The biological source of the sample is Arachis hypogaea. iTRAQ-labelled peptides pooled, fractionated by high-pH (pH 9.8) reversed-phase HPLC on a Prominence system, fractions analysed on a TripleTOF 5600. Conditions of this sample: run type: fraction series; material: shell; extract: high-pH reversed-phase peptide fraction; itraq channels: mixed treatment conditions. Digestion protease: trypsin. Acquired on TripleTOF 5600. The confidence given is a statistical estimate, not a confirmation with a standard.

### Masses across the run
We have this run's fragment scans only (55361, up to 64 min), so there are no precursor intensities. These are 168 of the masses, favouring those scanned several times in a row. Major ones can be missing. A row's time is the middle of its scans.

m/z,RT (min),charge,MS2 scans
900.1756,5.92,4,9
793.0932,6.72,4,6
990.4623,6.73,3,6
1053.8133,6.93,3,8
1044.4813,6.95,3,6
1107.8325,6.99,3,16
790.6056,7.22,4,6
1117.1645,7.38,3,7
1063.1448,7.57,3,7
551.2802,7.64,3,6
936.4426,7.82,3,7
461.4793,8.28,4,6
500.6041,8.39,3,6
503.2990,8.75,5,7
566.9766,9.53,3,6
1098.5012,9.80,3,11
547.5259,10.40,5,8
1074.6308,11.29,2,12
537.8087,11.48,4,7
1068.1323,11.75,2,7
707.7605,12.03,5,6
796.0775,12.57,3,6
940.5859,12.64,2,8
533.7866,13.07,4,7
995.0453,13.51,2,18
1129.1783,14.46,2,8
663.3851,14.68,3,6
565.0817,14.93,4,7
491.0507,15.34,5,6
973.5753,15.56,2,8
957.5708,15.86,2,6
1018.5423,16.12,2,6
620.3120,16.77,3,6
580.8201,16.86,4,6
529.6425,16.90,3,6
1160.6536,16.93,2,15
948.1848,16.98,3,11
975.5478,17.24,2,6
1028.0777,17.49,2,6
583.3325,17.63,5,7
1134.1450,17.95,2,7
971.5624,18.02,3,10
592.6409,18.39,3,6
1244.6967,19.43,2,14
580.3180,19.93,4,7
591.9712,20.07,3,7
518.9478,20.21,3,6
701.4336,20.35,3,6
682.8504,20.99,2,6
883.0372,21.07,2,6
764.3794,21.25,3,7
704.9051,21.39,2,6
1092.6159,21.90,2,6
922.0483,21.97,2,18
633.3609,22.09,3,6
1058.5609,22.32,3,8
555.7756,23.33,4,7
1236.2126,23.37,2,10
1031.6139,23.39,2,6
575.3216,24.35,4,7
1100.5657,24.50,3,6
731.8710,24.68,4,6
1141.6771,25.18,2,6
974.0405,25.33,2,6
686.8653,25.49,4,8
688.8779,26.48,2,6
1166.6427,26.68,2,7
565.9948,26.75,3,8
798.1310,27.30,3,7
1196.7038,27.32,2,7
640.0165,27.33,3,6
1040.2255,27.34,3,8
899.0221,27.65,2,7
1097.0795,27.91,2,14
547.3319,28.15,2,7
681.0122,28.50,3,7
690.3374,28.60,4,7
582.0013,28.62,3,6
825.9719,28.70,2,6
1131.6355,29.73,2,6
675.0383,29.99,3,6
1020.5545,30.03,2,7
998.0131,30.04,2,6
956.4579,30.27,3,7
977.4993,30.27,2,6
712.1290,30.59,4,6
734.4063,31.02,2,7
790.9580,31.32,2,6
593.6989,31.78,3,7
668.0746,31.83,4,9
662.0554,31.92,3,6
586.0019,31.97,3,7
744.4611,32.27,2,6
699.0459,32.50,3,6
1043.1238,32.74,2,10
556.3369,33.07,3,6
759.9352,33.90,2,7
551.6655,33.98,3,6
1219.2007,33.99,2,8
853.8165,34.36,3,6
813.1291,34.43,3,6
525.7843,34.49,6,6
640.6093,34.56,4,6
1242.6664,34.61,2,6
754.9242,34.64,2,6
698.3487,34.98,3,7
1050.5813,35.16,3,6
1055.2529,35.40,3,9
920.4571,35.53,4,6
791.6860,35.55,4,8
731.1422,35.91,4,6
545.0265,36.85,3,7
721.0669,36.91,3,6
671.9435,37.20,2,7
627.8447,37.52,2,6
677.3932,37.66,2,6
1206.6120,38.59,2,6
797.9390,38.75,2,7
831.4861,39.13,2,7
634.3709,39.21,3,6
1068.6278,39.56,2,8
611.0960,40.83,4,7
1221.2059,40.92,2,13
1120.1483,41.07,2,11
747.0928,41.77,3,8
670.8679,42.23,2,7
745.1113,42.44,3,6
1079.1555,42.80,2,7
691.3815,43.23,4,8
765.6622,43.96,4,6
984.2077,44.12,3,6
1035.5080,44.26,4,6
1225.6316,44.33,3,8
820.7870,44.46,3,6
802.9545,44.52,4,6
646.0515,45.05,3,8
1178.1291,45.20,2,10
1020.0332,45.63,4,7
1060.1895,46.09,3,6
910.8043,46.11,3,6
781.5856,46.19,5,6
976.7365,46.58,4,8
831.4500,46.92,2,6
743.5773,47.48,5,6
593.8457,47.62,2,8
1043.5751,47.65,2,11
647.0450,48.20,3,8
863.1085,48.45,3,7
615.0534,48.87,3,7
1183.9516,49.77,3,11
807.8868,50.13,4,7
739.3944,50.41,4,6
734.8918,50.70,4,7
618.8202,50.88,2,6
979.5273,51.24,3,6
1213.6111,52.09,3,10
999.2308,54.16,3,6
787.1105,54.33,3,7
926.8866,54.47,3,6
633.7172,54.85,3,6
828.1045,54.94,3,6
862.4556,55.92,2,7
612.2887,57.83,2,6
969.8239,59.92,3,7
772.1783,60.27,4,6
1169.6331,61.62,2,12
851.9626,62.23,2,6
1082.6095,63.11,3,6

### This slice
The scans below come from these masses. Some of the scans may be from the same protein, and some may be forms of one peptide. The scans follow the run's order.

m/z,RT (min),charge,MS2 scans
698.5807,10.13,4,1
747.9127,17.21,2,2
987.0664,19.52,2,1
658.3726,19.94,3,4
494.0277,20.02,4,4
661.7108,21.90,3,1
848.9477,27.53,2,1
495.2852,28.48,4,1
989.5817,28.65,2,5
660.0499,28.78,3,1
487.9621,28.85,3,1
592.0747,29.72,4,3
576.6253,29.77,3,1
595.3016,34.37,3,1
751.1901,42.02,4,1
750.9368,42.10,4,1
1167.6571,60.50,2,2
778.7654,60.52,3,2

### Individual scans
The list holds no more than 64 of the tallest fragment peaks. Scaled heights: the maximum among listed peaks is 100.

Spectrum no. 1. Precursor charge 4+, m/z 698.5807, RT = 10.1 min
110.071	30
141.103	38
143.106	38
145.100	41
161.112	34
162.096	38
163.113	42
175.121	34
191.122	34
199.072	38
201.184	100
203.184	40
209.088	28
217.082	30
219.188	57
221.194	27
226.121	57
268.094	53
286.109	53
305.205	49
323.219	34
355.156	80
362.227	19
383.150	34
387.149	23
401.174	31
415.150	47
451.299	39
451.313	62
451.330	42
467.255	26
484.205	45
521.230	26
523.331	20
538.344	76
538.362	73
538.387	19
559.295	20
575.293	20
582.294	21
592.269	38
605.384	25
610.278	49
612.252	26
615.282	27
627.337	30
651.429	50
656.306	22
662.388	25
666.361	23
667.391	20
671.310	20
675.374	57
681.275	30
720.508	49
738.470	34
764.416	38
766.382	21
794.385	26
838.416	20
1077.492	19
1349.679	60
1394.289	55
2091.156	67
Matched peaks: y1 (451.313); y2 (538.344); y3 (651.429); y4 (738.470); y10²⁺ (675.374); b2 (217.082); y10-H2O²⁺ (666.361); b2-H2O (199.072); b3-H2O (286.109); b4-H2O (415.150)
Sequences that fit:
#1 [Acetyl]-SSSEPQEPSAPSSEPPSSDQSISK[iTRAQ8plex] (highly likely, 90%)

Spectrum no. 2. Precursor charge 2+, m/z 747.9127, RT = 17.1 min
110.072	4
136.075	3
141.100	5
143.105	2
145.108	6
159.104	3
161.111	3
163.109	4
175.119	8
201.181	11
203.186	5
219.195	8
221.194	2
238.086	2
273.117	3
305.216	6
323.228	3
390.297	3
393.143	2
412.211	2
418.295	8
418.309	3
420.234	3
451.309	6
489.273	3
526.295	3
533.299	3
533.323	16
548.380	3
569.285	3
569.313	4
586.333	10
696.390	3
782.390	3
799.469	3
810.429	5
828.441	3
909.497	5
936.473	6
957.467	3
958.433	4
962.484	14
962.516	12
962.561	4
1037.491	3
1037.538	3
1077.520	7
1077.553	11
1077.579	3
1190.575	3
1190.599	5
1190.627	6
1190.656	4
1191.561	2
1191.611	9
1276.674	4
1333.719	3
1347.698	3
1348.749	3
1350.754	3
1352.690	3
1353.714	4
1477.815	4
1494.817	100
Matched peaks: y1 (175.119); y4 (489.273); y5 (586.333); y8 (962.516); y9 (1077.520); b1 (418.295); b2 (533.323); b3 (696.390); b4 (810.429); b5 (909.497); y5-NH3 (569.313); a1 (390.297); precursor (1494.817); DYN internal (393.143); imm(Y) (136.075)
Sequences that fit:
#1 [iTRAQ8plex]-IDYNVPSINR (highly likely, 90%)

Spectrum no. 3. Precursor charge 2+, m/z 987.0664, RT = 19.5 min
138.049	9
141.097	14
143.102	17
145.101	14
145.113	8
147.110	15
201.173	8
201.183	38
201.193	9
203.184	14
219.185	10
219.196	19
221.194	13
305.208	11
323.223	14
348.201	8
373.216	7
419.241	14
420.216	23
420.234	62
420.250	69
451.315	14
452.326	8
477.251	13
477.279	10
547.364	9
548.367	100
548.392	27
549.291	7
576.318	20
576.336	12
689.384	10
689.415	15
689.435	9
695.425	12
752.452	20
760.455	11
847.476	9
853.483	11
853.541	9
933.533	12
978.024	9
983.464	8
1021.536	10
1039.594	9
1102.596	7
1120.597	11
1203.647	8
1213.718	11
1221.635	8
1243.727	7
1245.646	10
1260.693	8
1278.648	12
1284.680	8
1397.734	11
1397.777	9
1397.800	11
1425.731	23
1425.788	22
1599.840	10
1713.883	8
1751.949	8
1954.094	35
Matched peaks: y1 (451.315); y2 (548.367); y3 (695.425); y4 (752.452); y7 (1039.594); y10 (1284.680); y11 (1397.800); b1 (420.234); b2 (477.251); b3 (576.336); b4 (689.415); b5 (760.455); b6 (847.476); b8 (1021.536); b9 (1120.597); b10 (1221.635); b12 (1425.731); b9-H2O (1102.596); b10-H2O (1203.647); b11-H2O (1260.693); intact tag (305.208)
Sequences that fit:
#1 [iTRAQ8plex]-N[Deamidated]GVIASSSVTGFPK[iTRAQ8plex] (almost certain, 99%)

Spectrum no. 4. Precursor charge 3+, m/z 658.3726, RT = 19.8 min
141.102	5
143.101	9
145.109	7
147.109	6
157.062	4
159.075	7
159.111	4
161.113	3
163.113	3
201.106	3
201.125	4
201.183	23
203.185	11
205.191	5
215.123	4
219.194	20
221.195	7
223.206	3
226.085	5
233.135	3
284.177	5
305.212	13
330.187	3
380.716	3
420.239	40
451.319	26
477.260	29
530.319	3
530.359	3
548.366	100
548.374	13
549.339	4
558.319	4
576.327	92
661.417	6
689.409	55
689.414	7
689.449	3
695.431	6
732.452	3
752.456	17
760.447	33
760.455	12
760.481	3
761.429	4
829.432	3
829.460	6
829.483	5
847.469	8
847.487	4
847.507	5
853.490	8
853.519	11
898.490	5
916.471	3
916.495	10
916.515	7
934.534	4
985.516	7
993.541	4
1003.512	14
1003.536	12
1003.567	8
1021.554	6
The same neutral mass as scan 3, in a different charge state and at about the same time. Recurring here: that scan's b4, b5, b6, b8, y1, y2, y3 and y4.
Matched peaks: y1 (451.319); y2 (548.374); y3 (695.431); y4 (752.456); y5 (853.519); b1 (420.239); b2 (477.260); b3 (576.327); b4 (689.414); b5 (760.447); b6 (847.487); b8 (1021.554); y2-H2O (530.359); b3-H2O (558.319); b6-H2O (829.483); b7-H2O (916.495); b8-H2O (1003.536); a4 (661.417); a5 (732.452); AS internal (159.075); VT internal (201.125); intact tag (305.212)
Sequences that fit:
#1 [iTRAQ8plex]-N[Deamidated]GVIASSSVTGFPK[iTRAQ8plex] (almost certain, 99%)

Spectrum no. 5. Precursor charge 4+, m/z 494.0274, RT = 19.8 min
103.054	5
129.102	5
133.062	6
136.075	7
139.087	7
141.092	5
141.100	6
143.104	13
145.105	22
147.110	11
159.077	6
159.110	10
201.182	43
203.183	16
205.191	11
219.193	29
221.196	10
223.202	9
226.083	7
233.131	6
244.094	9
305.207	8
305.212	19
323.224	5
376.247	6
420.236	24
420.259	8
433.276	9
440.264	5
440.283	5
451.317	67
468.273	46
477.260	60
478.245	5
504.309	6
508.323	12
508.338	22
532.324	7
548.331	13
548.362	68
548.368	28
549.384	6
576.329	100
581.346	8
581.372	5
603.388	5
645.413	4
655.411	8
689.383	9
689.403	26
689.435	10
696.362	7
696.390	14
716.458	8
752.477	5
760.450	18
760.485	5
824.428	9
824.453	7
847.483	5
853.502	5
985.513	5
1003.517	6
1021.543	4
The same neutral mass as scan 4, in a different charge state and at about the same time. Recurring here: scan 4's b3, b4, b5, b6, b8, y1, y2 and y5.
Matched peaks: y1 (451.317); y2 (548.368); y5 (853.502); b1 (420.236); b2 (477.260); b3 (576.329); b4 (689.403); b5 (760.450); b6 (847.483); b8 (1021.543); y6-NH3²⁺ (468.273); b8-H2O (1003.517); a3 (548.331); AS internal (159.077); intact tag (305.212)
Sequences that fit:
#1 [iTRAQ8plex]-N[Deamidated]GVIASSSVTGFPK[iTRAQ8plex] (almost certain, 99%)

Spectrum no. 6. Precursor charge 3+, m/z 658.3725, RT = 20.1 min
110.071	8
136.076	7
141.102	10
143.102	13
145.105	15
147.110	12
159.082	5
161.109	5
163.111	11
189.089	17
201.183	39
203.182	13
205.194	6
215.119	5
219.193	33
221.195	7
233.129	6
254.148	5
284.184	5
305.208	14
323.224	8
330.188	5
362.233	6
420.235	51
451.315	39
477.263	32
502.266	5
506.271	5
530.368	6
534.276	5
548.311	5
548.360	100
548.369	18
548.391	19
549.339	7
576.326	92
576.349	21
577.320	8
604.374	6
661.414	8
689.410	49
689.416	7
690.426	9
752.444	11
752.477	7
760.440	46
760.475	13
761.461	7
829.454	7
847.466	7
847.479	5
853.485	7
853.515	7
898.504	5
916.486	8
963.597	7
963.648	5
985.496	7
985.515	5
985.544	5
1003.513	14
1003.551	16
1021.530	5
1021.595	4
Same precursor as scan 4 and at about the same time. The peaks in common include that scan's b2, b3, b4, b5, b6, y1, y2 and y5.
Matched peaks: y1 (451.315); y2 (548.369); y5 (853.515); b1 (420.235); b2 (477.263); b3 (576.326); b4 (689.416); b5 (760.440); b6 (847.479); b8 (1021.530); y7-H2O (1021.595); b7-H2O (916.486); b8-H2O (1003.551); a4 (661.414)
Sequences that fit:
#1 [iTRAQ8plex]-N[Deamidated]GVIASSSVTGFPK[iTRAQ8plex] (almost certain, 99%)

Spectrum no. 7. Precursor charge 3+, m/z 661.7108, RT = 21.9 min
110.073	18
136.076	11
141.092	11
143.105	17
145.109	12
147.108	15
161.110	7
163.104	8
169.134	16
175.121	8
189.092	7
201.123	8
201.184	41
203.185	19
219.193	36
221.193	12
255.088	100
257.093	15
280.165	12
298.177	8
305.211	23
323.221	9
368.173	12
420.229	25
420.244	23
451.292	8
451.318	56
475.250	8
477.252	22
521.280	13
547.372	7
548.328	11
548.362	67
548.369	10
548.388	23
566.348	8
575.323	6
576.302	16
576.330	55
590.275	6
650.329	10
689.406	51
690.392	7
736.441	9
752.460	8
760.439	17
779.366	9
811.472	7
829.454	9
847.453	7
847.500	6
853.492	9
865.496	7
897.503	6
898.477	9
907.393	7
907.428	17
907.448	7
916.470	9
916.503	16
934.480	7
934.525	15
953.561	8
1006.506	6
Matched peaks: y1 (451.318); y2 (548.369); y4 (752.460); y5 (853.492); b1 (420.244); b2 (477.252); b3 (576.330); b4 (689.406); b5 (760.439); b7 (934.525); b7-H2O (916.503); a3 (548.328); PVT-H2O internal (280.165); PVT internal (298.177); intact tag (305.211)
Sequences that fit:
#1 [iTRAQ8plex]-N[Deamidated]GVIASSPVTGFPK[iTRAQ8plex] (almost certain, 99%)

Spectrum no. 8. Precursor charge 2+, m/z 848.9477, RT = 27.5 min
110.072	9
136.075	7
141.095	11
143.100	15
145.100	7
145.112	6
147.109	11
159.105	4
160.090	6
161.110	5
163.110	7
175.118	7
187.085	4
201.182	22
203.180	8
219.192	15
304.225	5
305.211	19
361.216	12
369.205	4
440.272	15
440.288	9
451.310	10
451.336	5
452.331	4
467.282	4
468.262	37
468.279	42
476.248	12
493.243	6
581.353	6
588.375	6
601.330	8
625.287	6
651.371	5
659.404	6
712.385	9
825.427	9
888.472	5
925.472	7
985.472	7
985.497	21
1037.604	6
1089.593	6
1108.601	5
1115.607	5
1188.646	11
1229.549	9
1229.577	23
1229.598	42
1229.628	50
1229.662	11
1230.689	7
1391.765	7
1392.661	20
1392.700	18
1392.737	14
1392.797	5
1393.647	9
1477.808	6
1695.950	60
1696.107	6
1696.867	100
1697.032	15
Matched peaks: y1 (175.118); y3 (361.216); y4 (476.248); y9 (985.497); y9²⁺ (493.243); y11 (1229.628); b1 (468.279); b3 (712.385); a1 (440.288); PPLSDD internal (625.287); imm(Y) (136.075); intact tag (305.211)
Sequences that fit:
#1 [iTRAQ8plex]-YPFPPLSDDVSR (highly likely, 90%)

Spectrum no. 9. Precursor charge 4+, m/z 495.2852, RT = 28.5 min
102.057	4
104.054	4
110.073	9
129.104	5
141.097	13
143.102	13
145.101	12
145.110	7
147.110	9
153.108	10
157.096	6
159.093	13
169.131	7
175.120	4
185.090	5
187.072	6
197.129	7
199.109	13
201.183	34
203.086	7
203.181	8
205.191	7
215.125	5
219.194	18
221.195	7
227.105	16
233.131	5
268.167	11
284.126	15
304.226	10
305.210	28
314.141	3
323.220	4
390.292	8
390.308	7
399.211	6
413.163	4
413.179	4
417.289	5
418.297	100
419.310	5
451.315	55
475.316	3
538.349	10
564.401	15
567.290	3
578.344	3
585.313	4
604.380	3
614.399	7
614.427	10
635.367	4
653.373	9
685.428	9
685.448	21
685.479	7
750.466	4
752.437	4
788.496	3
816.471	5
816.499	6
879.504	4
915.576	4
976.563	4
Matched peaks: y1 (451.315); y2 (564.401); y4 (750.466); y5 (879.504); y6 (976.563); b1 (418.297); b3 (614.427); b4 (685.448); b5 (816.499); b6 (915.576); a1 (390.308); a5 (788.496); PVA internal (268.167); PEG internal (284.126); imm(M) (104.054); intact tag (305.210)
Sequences that fit:
#1 [iTRAQ8plex]-LPVAMVSPEGELK[iTRAQ8plex] (almost certain, 99%)

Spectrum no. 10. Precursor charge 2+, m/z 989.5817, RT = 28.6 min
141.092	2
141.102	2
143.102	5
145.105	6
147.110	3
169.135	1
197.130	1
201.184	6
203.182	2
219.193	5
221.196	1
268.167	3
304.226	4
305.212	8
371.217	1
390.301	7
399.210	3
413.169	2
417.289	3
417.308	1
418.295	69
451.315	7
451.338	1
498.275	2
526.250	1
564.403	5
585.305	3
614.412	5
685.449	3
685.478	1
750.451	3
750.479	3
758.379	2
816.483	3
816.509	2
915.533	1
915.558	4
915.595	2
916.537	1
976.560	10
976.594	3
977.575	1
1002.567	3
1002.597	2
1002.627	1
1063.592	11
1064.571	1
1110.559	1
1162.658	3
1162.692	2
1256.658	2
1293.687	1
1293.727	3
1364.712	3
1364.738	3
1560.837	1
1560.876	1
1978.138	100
Same neutral mass as scan 9, at another charge and at about the same time. Recurring here: scan 9's b3, b4, b5, b6, y1, y2, y4 and y6.
Matched peaks: y1 (451.315); y2 (564.403); y4 (750.479); y6 (976.560); y7 (1063.592); y8 (1162.658); y9 (1293.687); y10 (1364.738); y12 (1560.876); b1 (418.295); b3 (614.412); b4 (685.449); b5 (816.483); b6 (915.558); b7 (1002.597); a1 (390.301); precursor (1978.138); PV-CO internal (169.135); PV internal (197.130); PVA internal (268.167); PEGE internal (413.169); PVAMV internal (498.275); PEGEL internal (526.250); PVAMVS internal (585.305); intact tag (305.212)
Sequences that fit:
#1 [iTRAQ8plex]-LPVAMVSPEGELK[iTRAQ8plex] (almost certain, 99%)

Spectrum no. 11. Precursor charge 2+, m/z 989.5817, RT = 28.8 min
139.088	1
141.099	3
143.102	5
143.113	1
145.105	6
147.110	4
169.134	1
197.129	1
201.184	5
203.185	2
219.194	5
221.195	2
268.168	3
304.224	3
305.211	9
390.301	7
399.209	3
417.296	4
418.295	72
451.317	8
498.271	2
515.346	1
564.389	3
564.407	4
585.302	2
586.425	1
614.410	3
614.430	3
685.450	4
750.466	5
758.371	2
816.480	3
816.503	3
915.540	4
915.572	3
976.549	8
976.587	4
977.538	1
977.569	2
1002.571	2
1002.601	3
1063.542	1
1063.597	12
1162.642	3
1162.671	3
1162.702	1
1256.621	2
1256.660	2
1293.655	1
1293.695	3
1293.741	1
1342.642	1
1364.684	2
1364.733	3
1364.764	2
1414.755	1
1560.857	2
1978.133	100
The same precursor as scan 10 and at about the same time. Recurring here: scan 10's y2, y4, y6, y7, y8, y9, y10 and y12.
Matched peaks: y1 (451.317); y2 (564.407); y4 (750.466); y6 (976.549); y7 (1063.597); y8 (1162.671); y9 (1293.695); y10 (1364.733); y12 (1560.857); b1 (418.295); b2 (515.346); b3 (614.410); b4 (685.450); b5 (816.503); b6 (915.572); b7 (1002.601); b11 (1414.755); a1 (390.301); a3 (586.425); PV-CO internal (169.134); PV internal (197.129); PVAMV internal (498.271); PVAMVS internal (585.302); intact tag (305.211)
Sequences that fit:
#1 [iTRAQ8plex]-LPVAMVSPEGELK[iTRAQ8plex] (almost certain, 99%)

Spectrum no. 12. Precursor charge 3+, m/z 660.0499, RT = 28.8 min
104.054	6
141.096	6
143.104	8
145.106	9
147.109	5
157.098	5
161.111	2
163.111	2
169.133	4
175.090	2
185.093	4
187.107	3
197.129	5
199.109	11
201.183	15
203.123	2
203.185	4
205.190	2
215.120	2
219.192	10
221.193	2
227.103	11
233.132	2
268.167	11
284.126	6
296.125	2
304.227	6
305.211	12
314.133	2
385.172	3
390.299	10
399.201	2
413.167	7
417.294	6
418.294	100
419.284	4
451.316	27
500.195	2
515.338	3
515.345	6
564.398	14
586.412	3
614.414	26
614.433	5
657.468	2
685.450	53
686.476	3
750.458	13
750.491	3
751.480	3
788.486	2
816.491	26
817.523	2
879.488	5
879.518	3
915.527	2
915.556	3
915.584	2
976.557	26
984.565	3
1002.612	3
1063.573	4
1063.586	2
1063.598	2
The same neutral mass as scan 9, at another charge and at about the same time. Shared peaks include that scan's b3, b4, b5, b6, y1, y2, y4 and y6.
Matched peaks: y1 (451.316); y2 (564.398); y4 (750.458); y6 (976.557); y7 (1063.598); b1 (418.294); b2 (515.345); b3 (614.414); b4 (685.450); b5 (816.491); b6 (915.556); a1 (390.299); a3 (586.412); SP-CO internal (157.098); PV-CO internal (169.133); SP internal (185.093); VS internal (187.107); PV internal (197.129); PE internal (227.103); SPE-H2O internal (296.125); SPE internal (314.133); PVAM internal (399.201); imm(M) (104.054); intact tag (305.211)
Sequences that fit:
#1 [iTRAQ8plex]-LPVAMVSPEGELK[iTRAQ8plex] (almost certain, 99%)

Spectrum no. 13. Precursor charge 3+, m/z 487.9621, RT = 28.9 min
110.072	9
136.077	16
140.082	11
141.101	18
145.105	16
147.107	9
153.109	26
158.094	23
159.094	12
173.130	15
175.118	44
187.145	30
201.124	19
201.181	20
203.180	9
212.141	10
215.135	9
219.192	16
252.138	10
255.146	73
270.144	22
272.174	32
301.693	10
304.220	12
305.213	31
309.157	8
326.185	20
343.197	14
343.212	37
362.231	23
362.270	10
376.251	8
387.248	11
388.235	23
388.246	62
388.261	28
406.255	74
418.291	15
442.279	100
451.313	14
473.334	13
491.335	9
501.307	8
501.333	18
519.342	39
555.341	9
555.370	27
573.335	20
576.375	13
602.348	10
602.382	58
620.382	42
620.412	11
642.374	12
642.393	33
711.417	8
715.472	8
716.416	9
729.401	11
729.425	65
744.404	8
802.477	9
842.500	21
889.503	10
Matched peaks: y1 (175.118); y2 (272.174); y3 (343.212); y4 (442.279); y5 (555.370); y6 (642.393); y7 (729.425); y8 (842.500); b1 (406.255); b2 (519.342); b3 (620.382); y1-NH3 (158.094); y2-NH3 (255.146); y3-NH3 (326.185); y7-H2O (711.417); b2-H2O (501.333); b3-H2O (602.382); b4-H2O (715.472); LS-CO internal (173.130); LS internal (201.124); intact tag (305.213)
Sequences that fit:
#1 [iTRAQ8plex]-TITLSSLVAPR (almost certain, 99%)

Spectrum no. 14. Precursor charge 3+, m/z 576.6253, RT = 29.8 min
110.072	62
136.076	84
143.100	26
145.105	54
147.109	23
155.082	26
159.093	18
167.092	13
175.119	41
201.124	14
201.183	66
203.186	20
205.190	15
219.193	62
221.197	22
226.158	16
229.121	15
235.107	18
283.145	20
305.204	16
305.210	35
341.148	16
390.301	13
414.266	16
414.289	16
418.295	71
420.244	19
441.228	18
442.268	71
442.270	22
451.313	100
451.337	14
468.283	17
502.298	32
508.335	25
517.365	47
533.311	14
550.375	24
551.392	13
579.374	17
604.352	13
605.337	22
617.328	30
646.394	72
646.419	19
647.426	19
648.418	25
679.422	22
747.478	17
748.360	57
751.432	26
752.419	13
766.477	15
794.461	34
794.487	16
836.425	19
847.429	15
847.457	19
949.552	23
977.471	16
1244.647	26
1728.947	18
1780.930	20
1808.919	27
Matched peaks: y1 (175.119); y4 (502.298); y5 (617.328); y6 (748.360); y7 (847.429); b1 (442.270); b2 (605.337); b4²⁺ (441.228); imm(H) (110.072); imm(Y) (136.076)
Sequences that fit:
#1 [iTRAQ8plex]-HYFEVMDIVDR (almost certain, 99%)

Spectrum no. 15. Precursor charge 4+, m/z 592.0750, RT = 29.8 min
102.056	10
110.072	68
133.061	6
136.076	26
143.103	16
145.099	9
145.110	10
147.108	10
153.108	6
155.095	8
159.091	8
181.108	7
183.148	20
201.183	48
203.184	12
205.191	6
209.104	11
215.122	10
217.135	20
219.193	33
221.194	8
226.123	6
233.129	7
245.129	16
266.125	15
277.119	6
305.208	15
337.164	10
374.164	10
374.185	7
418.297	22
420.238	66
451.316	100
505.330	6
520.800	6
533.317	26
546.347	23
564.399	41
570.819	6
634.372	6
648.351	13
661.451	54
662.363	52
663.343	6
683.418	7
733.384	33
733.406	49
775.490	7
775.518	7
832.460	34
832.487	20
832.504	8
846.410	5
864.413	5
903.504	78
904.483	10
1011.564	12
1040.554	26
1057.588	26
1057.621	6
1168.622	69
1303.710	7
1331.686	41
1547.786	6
Matched peaks: y1 (451.316); y2 (564.399); y3 (661.451); b1 (420.238); b2 (533.317); b3 (662.363); b4 (733.406); b5 (832.460); b6 (903.504); b7 (1040.554); b8 (1168.622); b9 (1331.686); a2 (505.330); a3 (634.372); AH-CO internal (181.108); AH internal (209.104); PF internal (245.129); HQ internal (266.125); FE internal (277.119); imm(H) (110.072); imm(Y) (136.076)
Sequences that fit:
#1 [iTRAQ8plex]-DLEAVAHQYPFEPLK[iTRAQ8plex] (almost certain, 99%)

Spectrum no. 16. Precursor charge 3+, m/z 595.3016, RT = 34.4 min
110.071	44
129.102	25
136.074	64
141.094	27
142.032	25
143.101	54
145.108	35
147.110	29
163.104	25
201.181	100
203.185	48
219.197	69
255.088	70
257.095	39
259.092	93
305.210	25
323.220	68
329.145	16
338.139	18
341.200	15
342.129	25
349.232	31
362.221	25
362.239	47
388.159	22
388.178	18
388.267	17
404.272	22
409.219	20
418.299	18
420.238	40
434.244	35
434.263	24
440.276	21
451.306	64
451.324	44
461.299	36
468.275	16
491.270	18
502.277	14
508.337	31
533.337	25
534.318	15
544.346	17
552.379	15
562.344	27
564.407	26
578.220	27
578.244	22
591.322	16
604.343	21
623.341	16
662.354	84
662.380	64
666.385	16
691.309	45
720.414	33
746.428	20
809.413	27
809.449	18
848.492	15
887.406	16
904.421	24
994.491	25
Matched peaks: y4 (578.244); y5 (691.309); y7 (904.421); b1 (434.263); b3 (662.354); b4 (809.449); y7-NH3 (887.406)
Sequences that fit:
#1 [iTRAQ8plex]-ELDFANVLNC[Carbamidomethyl]ER (highly likely, 90%)

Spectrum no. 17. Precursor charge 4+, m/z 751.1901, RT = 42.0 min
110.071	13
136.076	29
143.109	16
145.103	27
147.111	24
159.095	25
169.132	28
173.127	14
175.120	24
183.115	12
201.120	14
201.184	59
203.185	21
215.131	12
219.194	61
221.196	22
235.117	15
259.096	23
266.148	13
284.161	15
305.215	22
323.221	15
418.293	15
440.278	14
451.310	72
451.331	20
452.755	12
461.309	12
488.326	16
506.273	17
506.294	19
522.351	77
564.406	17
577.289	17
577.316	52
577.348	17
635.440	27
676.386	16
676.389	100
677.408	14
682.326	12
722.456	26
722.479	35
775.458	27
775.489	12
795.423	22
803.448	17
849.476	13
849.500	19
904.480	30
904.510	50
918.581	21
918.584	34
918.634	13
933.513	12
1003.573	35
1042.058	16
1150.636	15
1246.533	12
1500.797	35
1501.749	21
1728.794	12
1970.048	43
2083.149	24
Matched peaks: y1 (451.310); y2 (522.351); y3 (635.440); y4 (722.479); y6 (918.584); b2 (506.294); b3 (577.316); b4 (676.389); b5 (775.458); b6 (904.510); b7 (1003.573); b8 (1150.636); b12 (1970.048); b13 (2083.149); PVS-H2O internal (266.148); PVS internal (284.161)
Sequences that fit:
#1 [iTRAQ8plex]-SNAVVEVFEK[iTRAQ8plex]EELPVSLAK[iTRAQ8plex] as its M+1 isotope (almost certain, 99%)

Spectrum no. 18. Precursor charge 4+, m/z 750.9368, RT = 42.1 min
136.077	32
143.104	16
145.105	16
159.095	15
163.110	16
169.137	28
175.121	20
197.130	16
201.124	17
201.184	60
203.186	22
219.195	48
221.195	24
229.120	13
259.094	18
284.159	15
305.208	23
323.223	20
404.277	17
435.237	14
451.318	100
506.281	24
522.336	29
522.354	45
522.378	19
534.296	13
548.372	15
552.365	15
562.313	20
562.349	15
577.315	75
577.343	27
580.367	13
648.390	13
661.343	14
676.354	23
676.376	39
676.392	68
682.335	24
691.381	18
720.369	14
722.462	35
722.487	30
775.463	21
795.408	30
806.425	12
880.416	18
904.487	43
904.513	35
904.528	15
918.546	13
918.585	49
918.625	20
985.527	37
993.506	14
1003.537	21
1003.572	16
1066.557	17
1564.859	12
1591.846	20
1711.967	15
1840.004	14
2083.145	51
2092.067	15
Matched peaks: y1 (451.318); y2 (522.354); y4 (722.462); y6 (918.585); b2 (506.281); b3 (577.315); b4 (676.392); b5 (775.463); b6 (904.513); b7 (1003.572); b10 (1711.967); b12²⁺ (985.527); b13 (2083.145); PVS internal (284.159)
Sequences that fit:
#1 [iTRAQ8plex]-SNAVVEVFEK[iTRAQ8plex]EELPVSLAK[iTRAQ8plex] (almost certain, 99%)

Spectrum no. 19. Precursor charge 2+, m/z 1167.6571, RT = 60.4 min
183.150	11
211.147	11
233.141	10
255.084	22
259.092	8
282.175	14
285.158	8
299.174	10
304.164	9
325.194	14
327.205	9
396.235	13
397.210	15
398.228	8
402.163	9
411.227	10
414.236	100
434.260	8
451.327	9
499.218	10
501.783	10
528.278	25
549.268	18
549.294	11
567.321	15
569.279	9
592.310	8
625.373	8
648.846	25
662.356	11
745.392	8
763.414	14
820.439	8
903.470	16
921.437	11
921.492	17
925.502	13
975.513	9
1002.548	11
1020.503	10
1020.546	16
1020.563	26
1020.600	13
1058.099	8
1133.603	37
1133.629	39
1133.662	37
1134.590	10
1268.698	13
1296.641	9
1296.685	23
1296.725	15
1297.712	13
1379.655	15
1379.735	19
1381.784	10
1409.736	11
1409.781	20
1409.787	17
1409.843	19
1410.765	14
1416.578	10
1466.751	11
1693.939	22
Matched peaks: y4 (414.236); y5 (528.278); y9 (925.502); b1 (434.260); b3 (662.356); b4 (763.414); b5 (820.439); b6 (921.492); b7 (1020.546); b8 (1133.629); b9 (1296.685); b10 (1409.781); b13 (1693.939); y3-H2O (299.174); y4-NH3 (397.210); y12-NH3 (1297.712); b4-H2O (745.392); b6-H2O (903.470); b7-H2O (1002.548); a9 (1268.698); a10 (1381.784); GQV internal (285.158); VLN internal (327.205)
Sequences that fit:
#1 [iTRAQ8plex]-EDLTGTVLYIGQVLNPLAN (almost certain, 99%)

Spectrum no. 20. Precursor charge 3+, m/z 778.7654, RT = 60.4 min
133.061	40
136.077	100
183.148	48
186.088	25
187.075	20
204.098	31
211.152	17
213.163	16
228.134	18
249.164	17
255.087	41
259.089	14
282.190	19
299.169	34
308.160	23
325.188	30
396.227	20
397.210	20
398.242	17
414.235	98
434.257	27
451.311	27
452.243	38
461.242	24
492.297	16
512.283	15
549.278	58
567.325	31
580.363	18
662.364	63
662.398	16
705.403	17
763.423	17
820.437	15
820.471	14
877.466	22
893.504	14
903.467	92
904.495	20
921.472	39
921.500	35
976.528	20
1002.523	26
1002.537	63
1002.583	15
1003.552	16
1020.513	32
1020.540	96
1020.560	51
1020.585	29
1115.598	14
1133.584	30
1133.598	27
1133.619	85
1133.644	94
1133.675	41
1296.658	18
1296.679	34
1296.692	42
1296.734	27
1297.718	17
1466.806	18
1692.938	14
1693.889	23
The same neutral mass as scan 19, in a different charge state and at about the same time. Shared peaks include that scan's b3, b4, b5, b6, b7, b8, b9 and y4.
Matched peaks: y1 (133.061); y2 (204.098); y4 (414.235); b1 (434.257); b2 (549.278); b3 (662.364); b4 (763.423); b5 (820.437); b6 (921.472); b7 (1020.560); b8 (1133.644); b9 (1296.692); b11 (1466.806); y2-H2O (186.088); y3-H2O (299.169); y4-H2O (396.227); y4-NH3 (397.210); y12-NH3 (1297.718); b6-H2O (903.467); b7-H2O (1002.537); QV internal (228.134); LNP internal (325.188); IGQV internal (398.242); imm(Y) (136.077)
Sequences that fit:
#1 [iTRAQ8plex]-EDLTGTVLYIGQVLNPLAN (almost certain, 99%)

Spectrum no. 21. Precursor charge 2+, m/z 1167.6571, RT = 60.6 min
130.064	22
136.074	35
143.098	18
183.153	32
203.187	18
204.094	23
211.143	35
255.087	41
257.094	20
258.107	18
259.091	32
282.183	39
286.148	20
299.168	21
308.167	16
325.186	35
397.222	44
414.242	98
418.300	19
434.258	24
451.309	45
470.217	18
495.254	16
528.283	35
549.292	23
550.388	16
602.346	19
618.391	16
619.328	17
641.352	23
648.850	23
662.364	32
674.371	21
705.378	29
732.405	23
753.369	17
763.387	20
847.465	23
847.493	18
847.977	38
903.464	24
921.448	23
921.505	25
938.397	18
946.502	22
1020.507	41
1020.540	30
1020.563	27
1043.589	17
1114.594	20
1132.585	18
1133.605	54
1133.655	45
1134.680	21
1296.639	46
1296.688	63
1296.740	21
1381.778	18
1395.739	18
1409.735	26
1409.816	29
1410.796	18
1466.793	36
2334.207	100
Same precursor as scan 19 and at about the same time. Shared peaks include that scan's b1, b3, b6, b7, b9, y4 and y5.
Matched peaks: y4 (414.242); y5 (528.283); y6 (641.352); b1 (434.258); b2 (549.292); b3 (662.364); b6 (921.505); b7 (1020.563); b8 (1133.655); b9 (1296.688); b10 (1409.816); b11 (1466.793); b6-H2O (903.464); PLA internal (282.183); imm(Y) (136.074)
Sequences that fit:
#1 [iTRAQ8plex]-EDLTGTVLYIGQVLNPLAN (almost certain, 99%)

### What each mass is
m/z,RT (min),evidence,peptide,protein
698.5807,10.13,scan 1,[Acetyl]-SSSEPQEPSAPSSEPPSSDQSISK[iTRAQ8plex],aspartate--tRNA ligase (A0A445CWQ9)
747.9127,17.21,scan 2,[iTRAQ8plex]-IDYNVPSINR,Ribonuclease (A0A444ZY78)
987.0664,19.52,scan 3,[iTRAQ8plex]-N[Deamidated]GVIASSSVTGFPK[iTRAQ8plex],Probable 6-phosphogluconolactonase (A0A444XRV6)
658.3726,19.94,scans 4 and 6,[iTRAQ8plex]-N[Deamidated]GVIASSSVTGFPK[iTRAQ8plex],Probable 6-phosphogluconolactonase (A0A444XRV6)
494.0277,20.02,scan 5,[iTRAQ8plex]-N[Deamidated]GVIASSSVTGFPK[iTRAQ8plex],Probable 6-phosphogluconolactonase (A0A444XRV6)
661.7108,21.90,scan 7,[iTRAQ8plex]-N[Deamidated]GVIASSPVTGFPK[iTRAQ8plex],a variant or close relative of Probable 6-phosphogluconolactonase (A0A444XRV6)
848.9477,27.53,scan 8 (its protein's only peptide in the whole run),[iTRAQ8plex]-YPFPPLSDDVSR,GOLD domain-containing protein (A0A445EH44) (rests on one peptide)
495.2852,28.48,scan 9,[iTRAQ8plex]-LPVAMVSPEGELK[iTRAQ8plex],Probable 6-phosphogluconolactonase (A0A444XRV6)
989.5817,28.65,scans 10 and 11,[iTRAQ8plex]-LPVAMVSPEGELK[iTRAQ8plex],Probable 6-phosphogluconolactonase (A0A444XRV6)
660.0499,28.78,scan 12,[iTRAQ8plex]-LPVAMVSPEGELK[iTRAQ8plex],Probable 6-phosphogluconolactonase (A0A444XRV6)
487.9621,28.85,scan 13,[iTRAQ8plex]-TITLSSLVAPR,a variant or close relative of Ribonuclease (A0A444ZY78)
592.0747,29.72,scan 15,[iTRAQ8plex]-DLEAVAHQYPFEPLK[iTRAQ8plex],aspartate--tRNA ligase (A0A445CWQ9)
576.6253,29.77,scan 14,[iTRAQ8plex]-HYFEVMDIVDR,aspartate--tRNA ligase (A0A445CWQ9)
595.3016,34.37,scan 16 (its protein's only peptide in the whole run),[iTRAQ8plex]-ELDFANVLNC[Carbamidomethyl]ER,COBRA C-terminal domain-containing protein (A0A445AWJ5) (rests on one peptide)
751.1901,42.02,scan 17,[iTRAQ8plex]-SNAVVEVFEK[iTRAQ8plex]EELPVSLAK[iTRAQ8plex] as its M+1 isotope,Probable 6-phosphogluconolactonase (A0A444XRV6)
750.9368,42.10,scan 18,[iTRAQ8plex]-SNAVVEVFEK[iTRAQ8plex]EELPVSLAK[iTRAQ8plex],Probable 6-phosphogluconolactonase (A0A444XRV6)
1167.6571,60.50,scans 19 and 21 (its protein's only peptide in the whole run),[iTRAQ8plex]-EDLTGTVLYIGQVLNPLAN,Serpin domain-containing protein (A0A445BS04) (rests on one peptide)
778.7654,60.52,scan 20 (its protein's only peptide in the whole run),[iTRAQ8plex]-EDLTGTVLYIGQVLNPLAN,Serpin domain-containing protein (A0A445BS04) (rests on one peptide)

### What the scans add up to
- Scans 1, 14 and 15: 3 peptides of aspartate--tRNA ligase (Ahy_A06g030553, A0A445CWQ9). These scans cover residues 2-25, 343-353 and 369-383 of its 546 residues.
- Scans 2 and 13: 2 peptides of Ribonuclease (Ahy_B03g063846, A0A444ZY78) or of its close relatives.
- Scans 3, 4, 5, 6, 7, 9, 10, 11, 12, 17 and 18: 4 peptides of Probable 6-phosphogluconolactonase (Ahy_B09g098674, A0A444XRV6) or of its close relatives.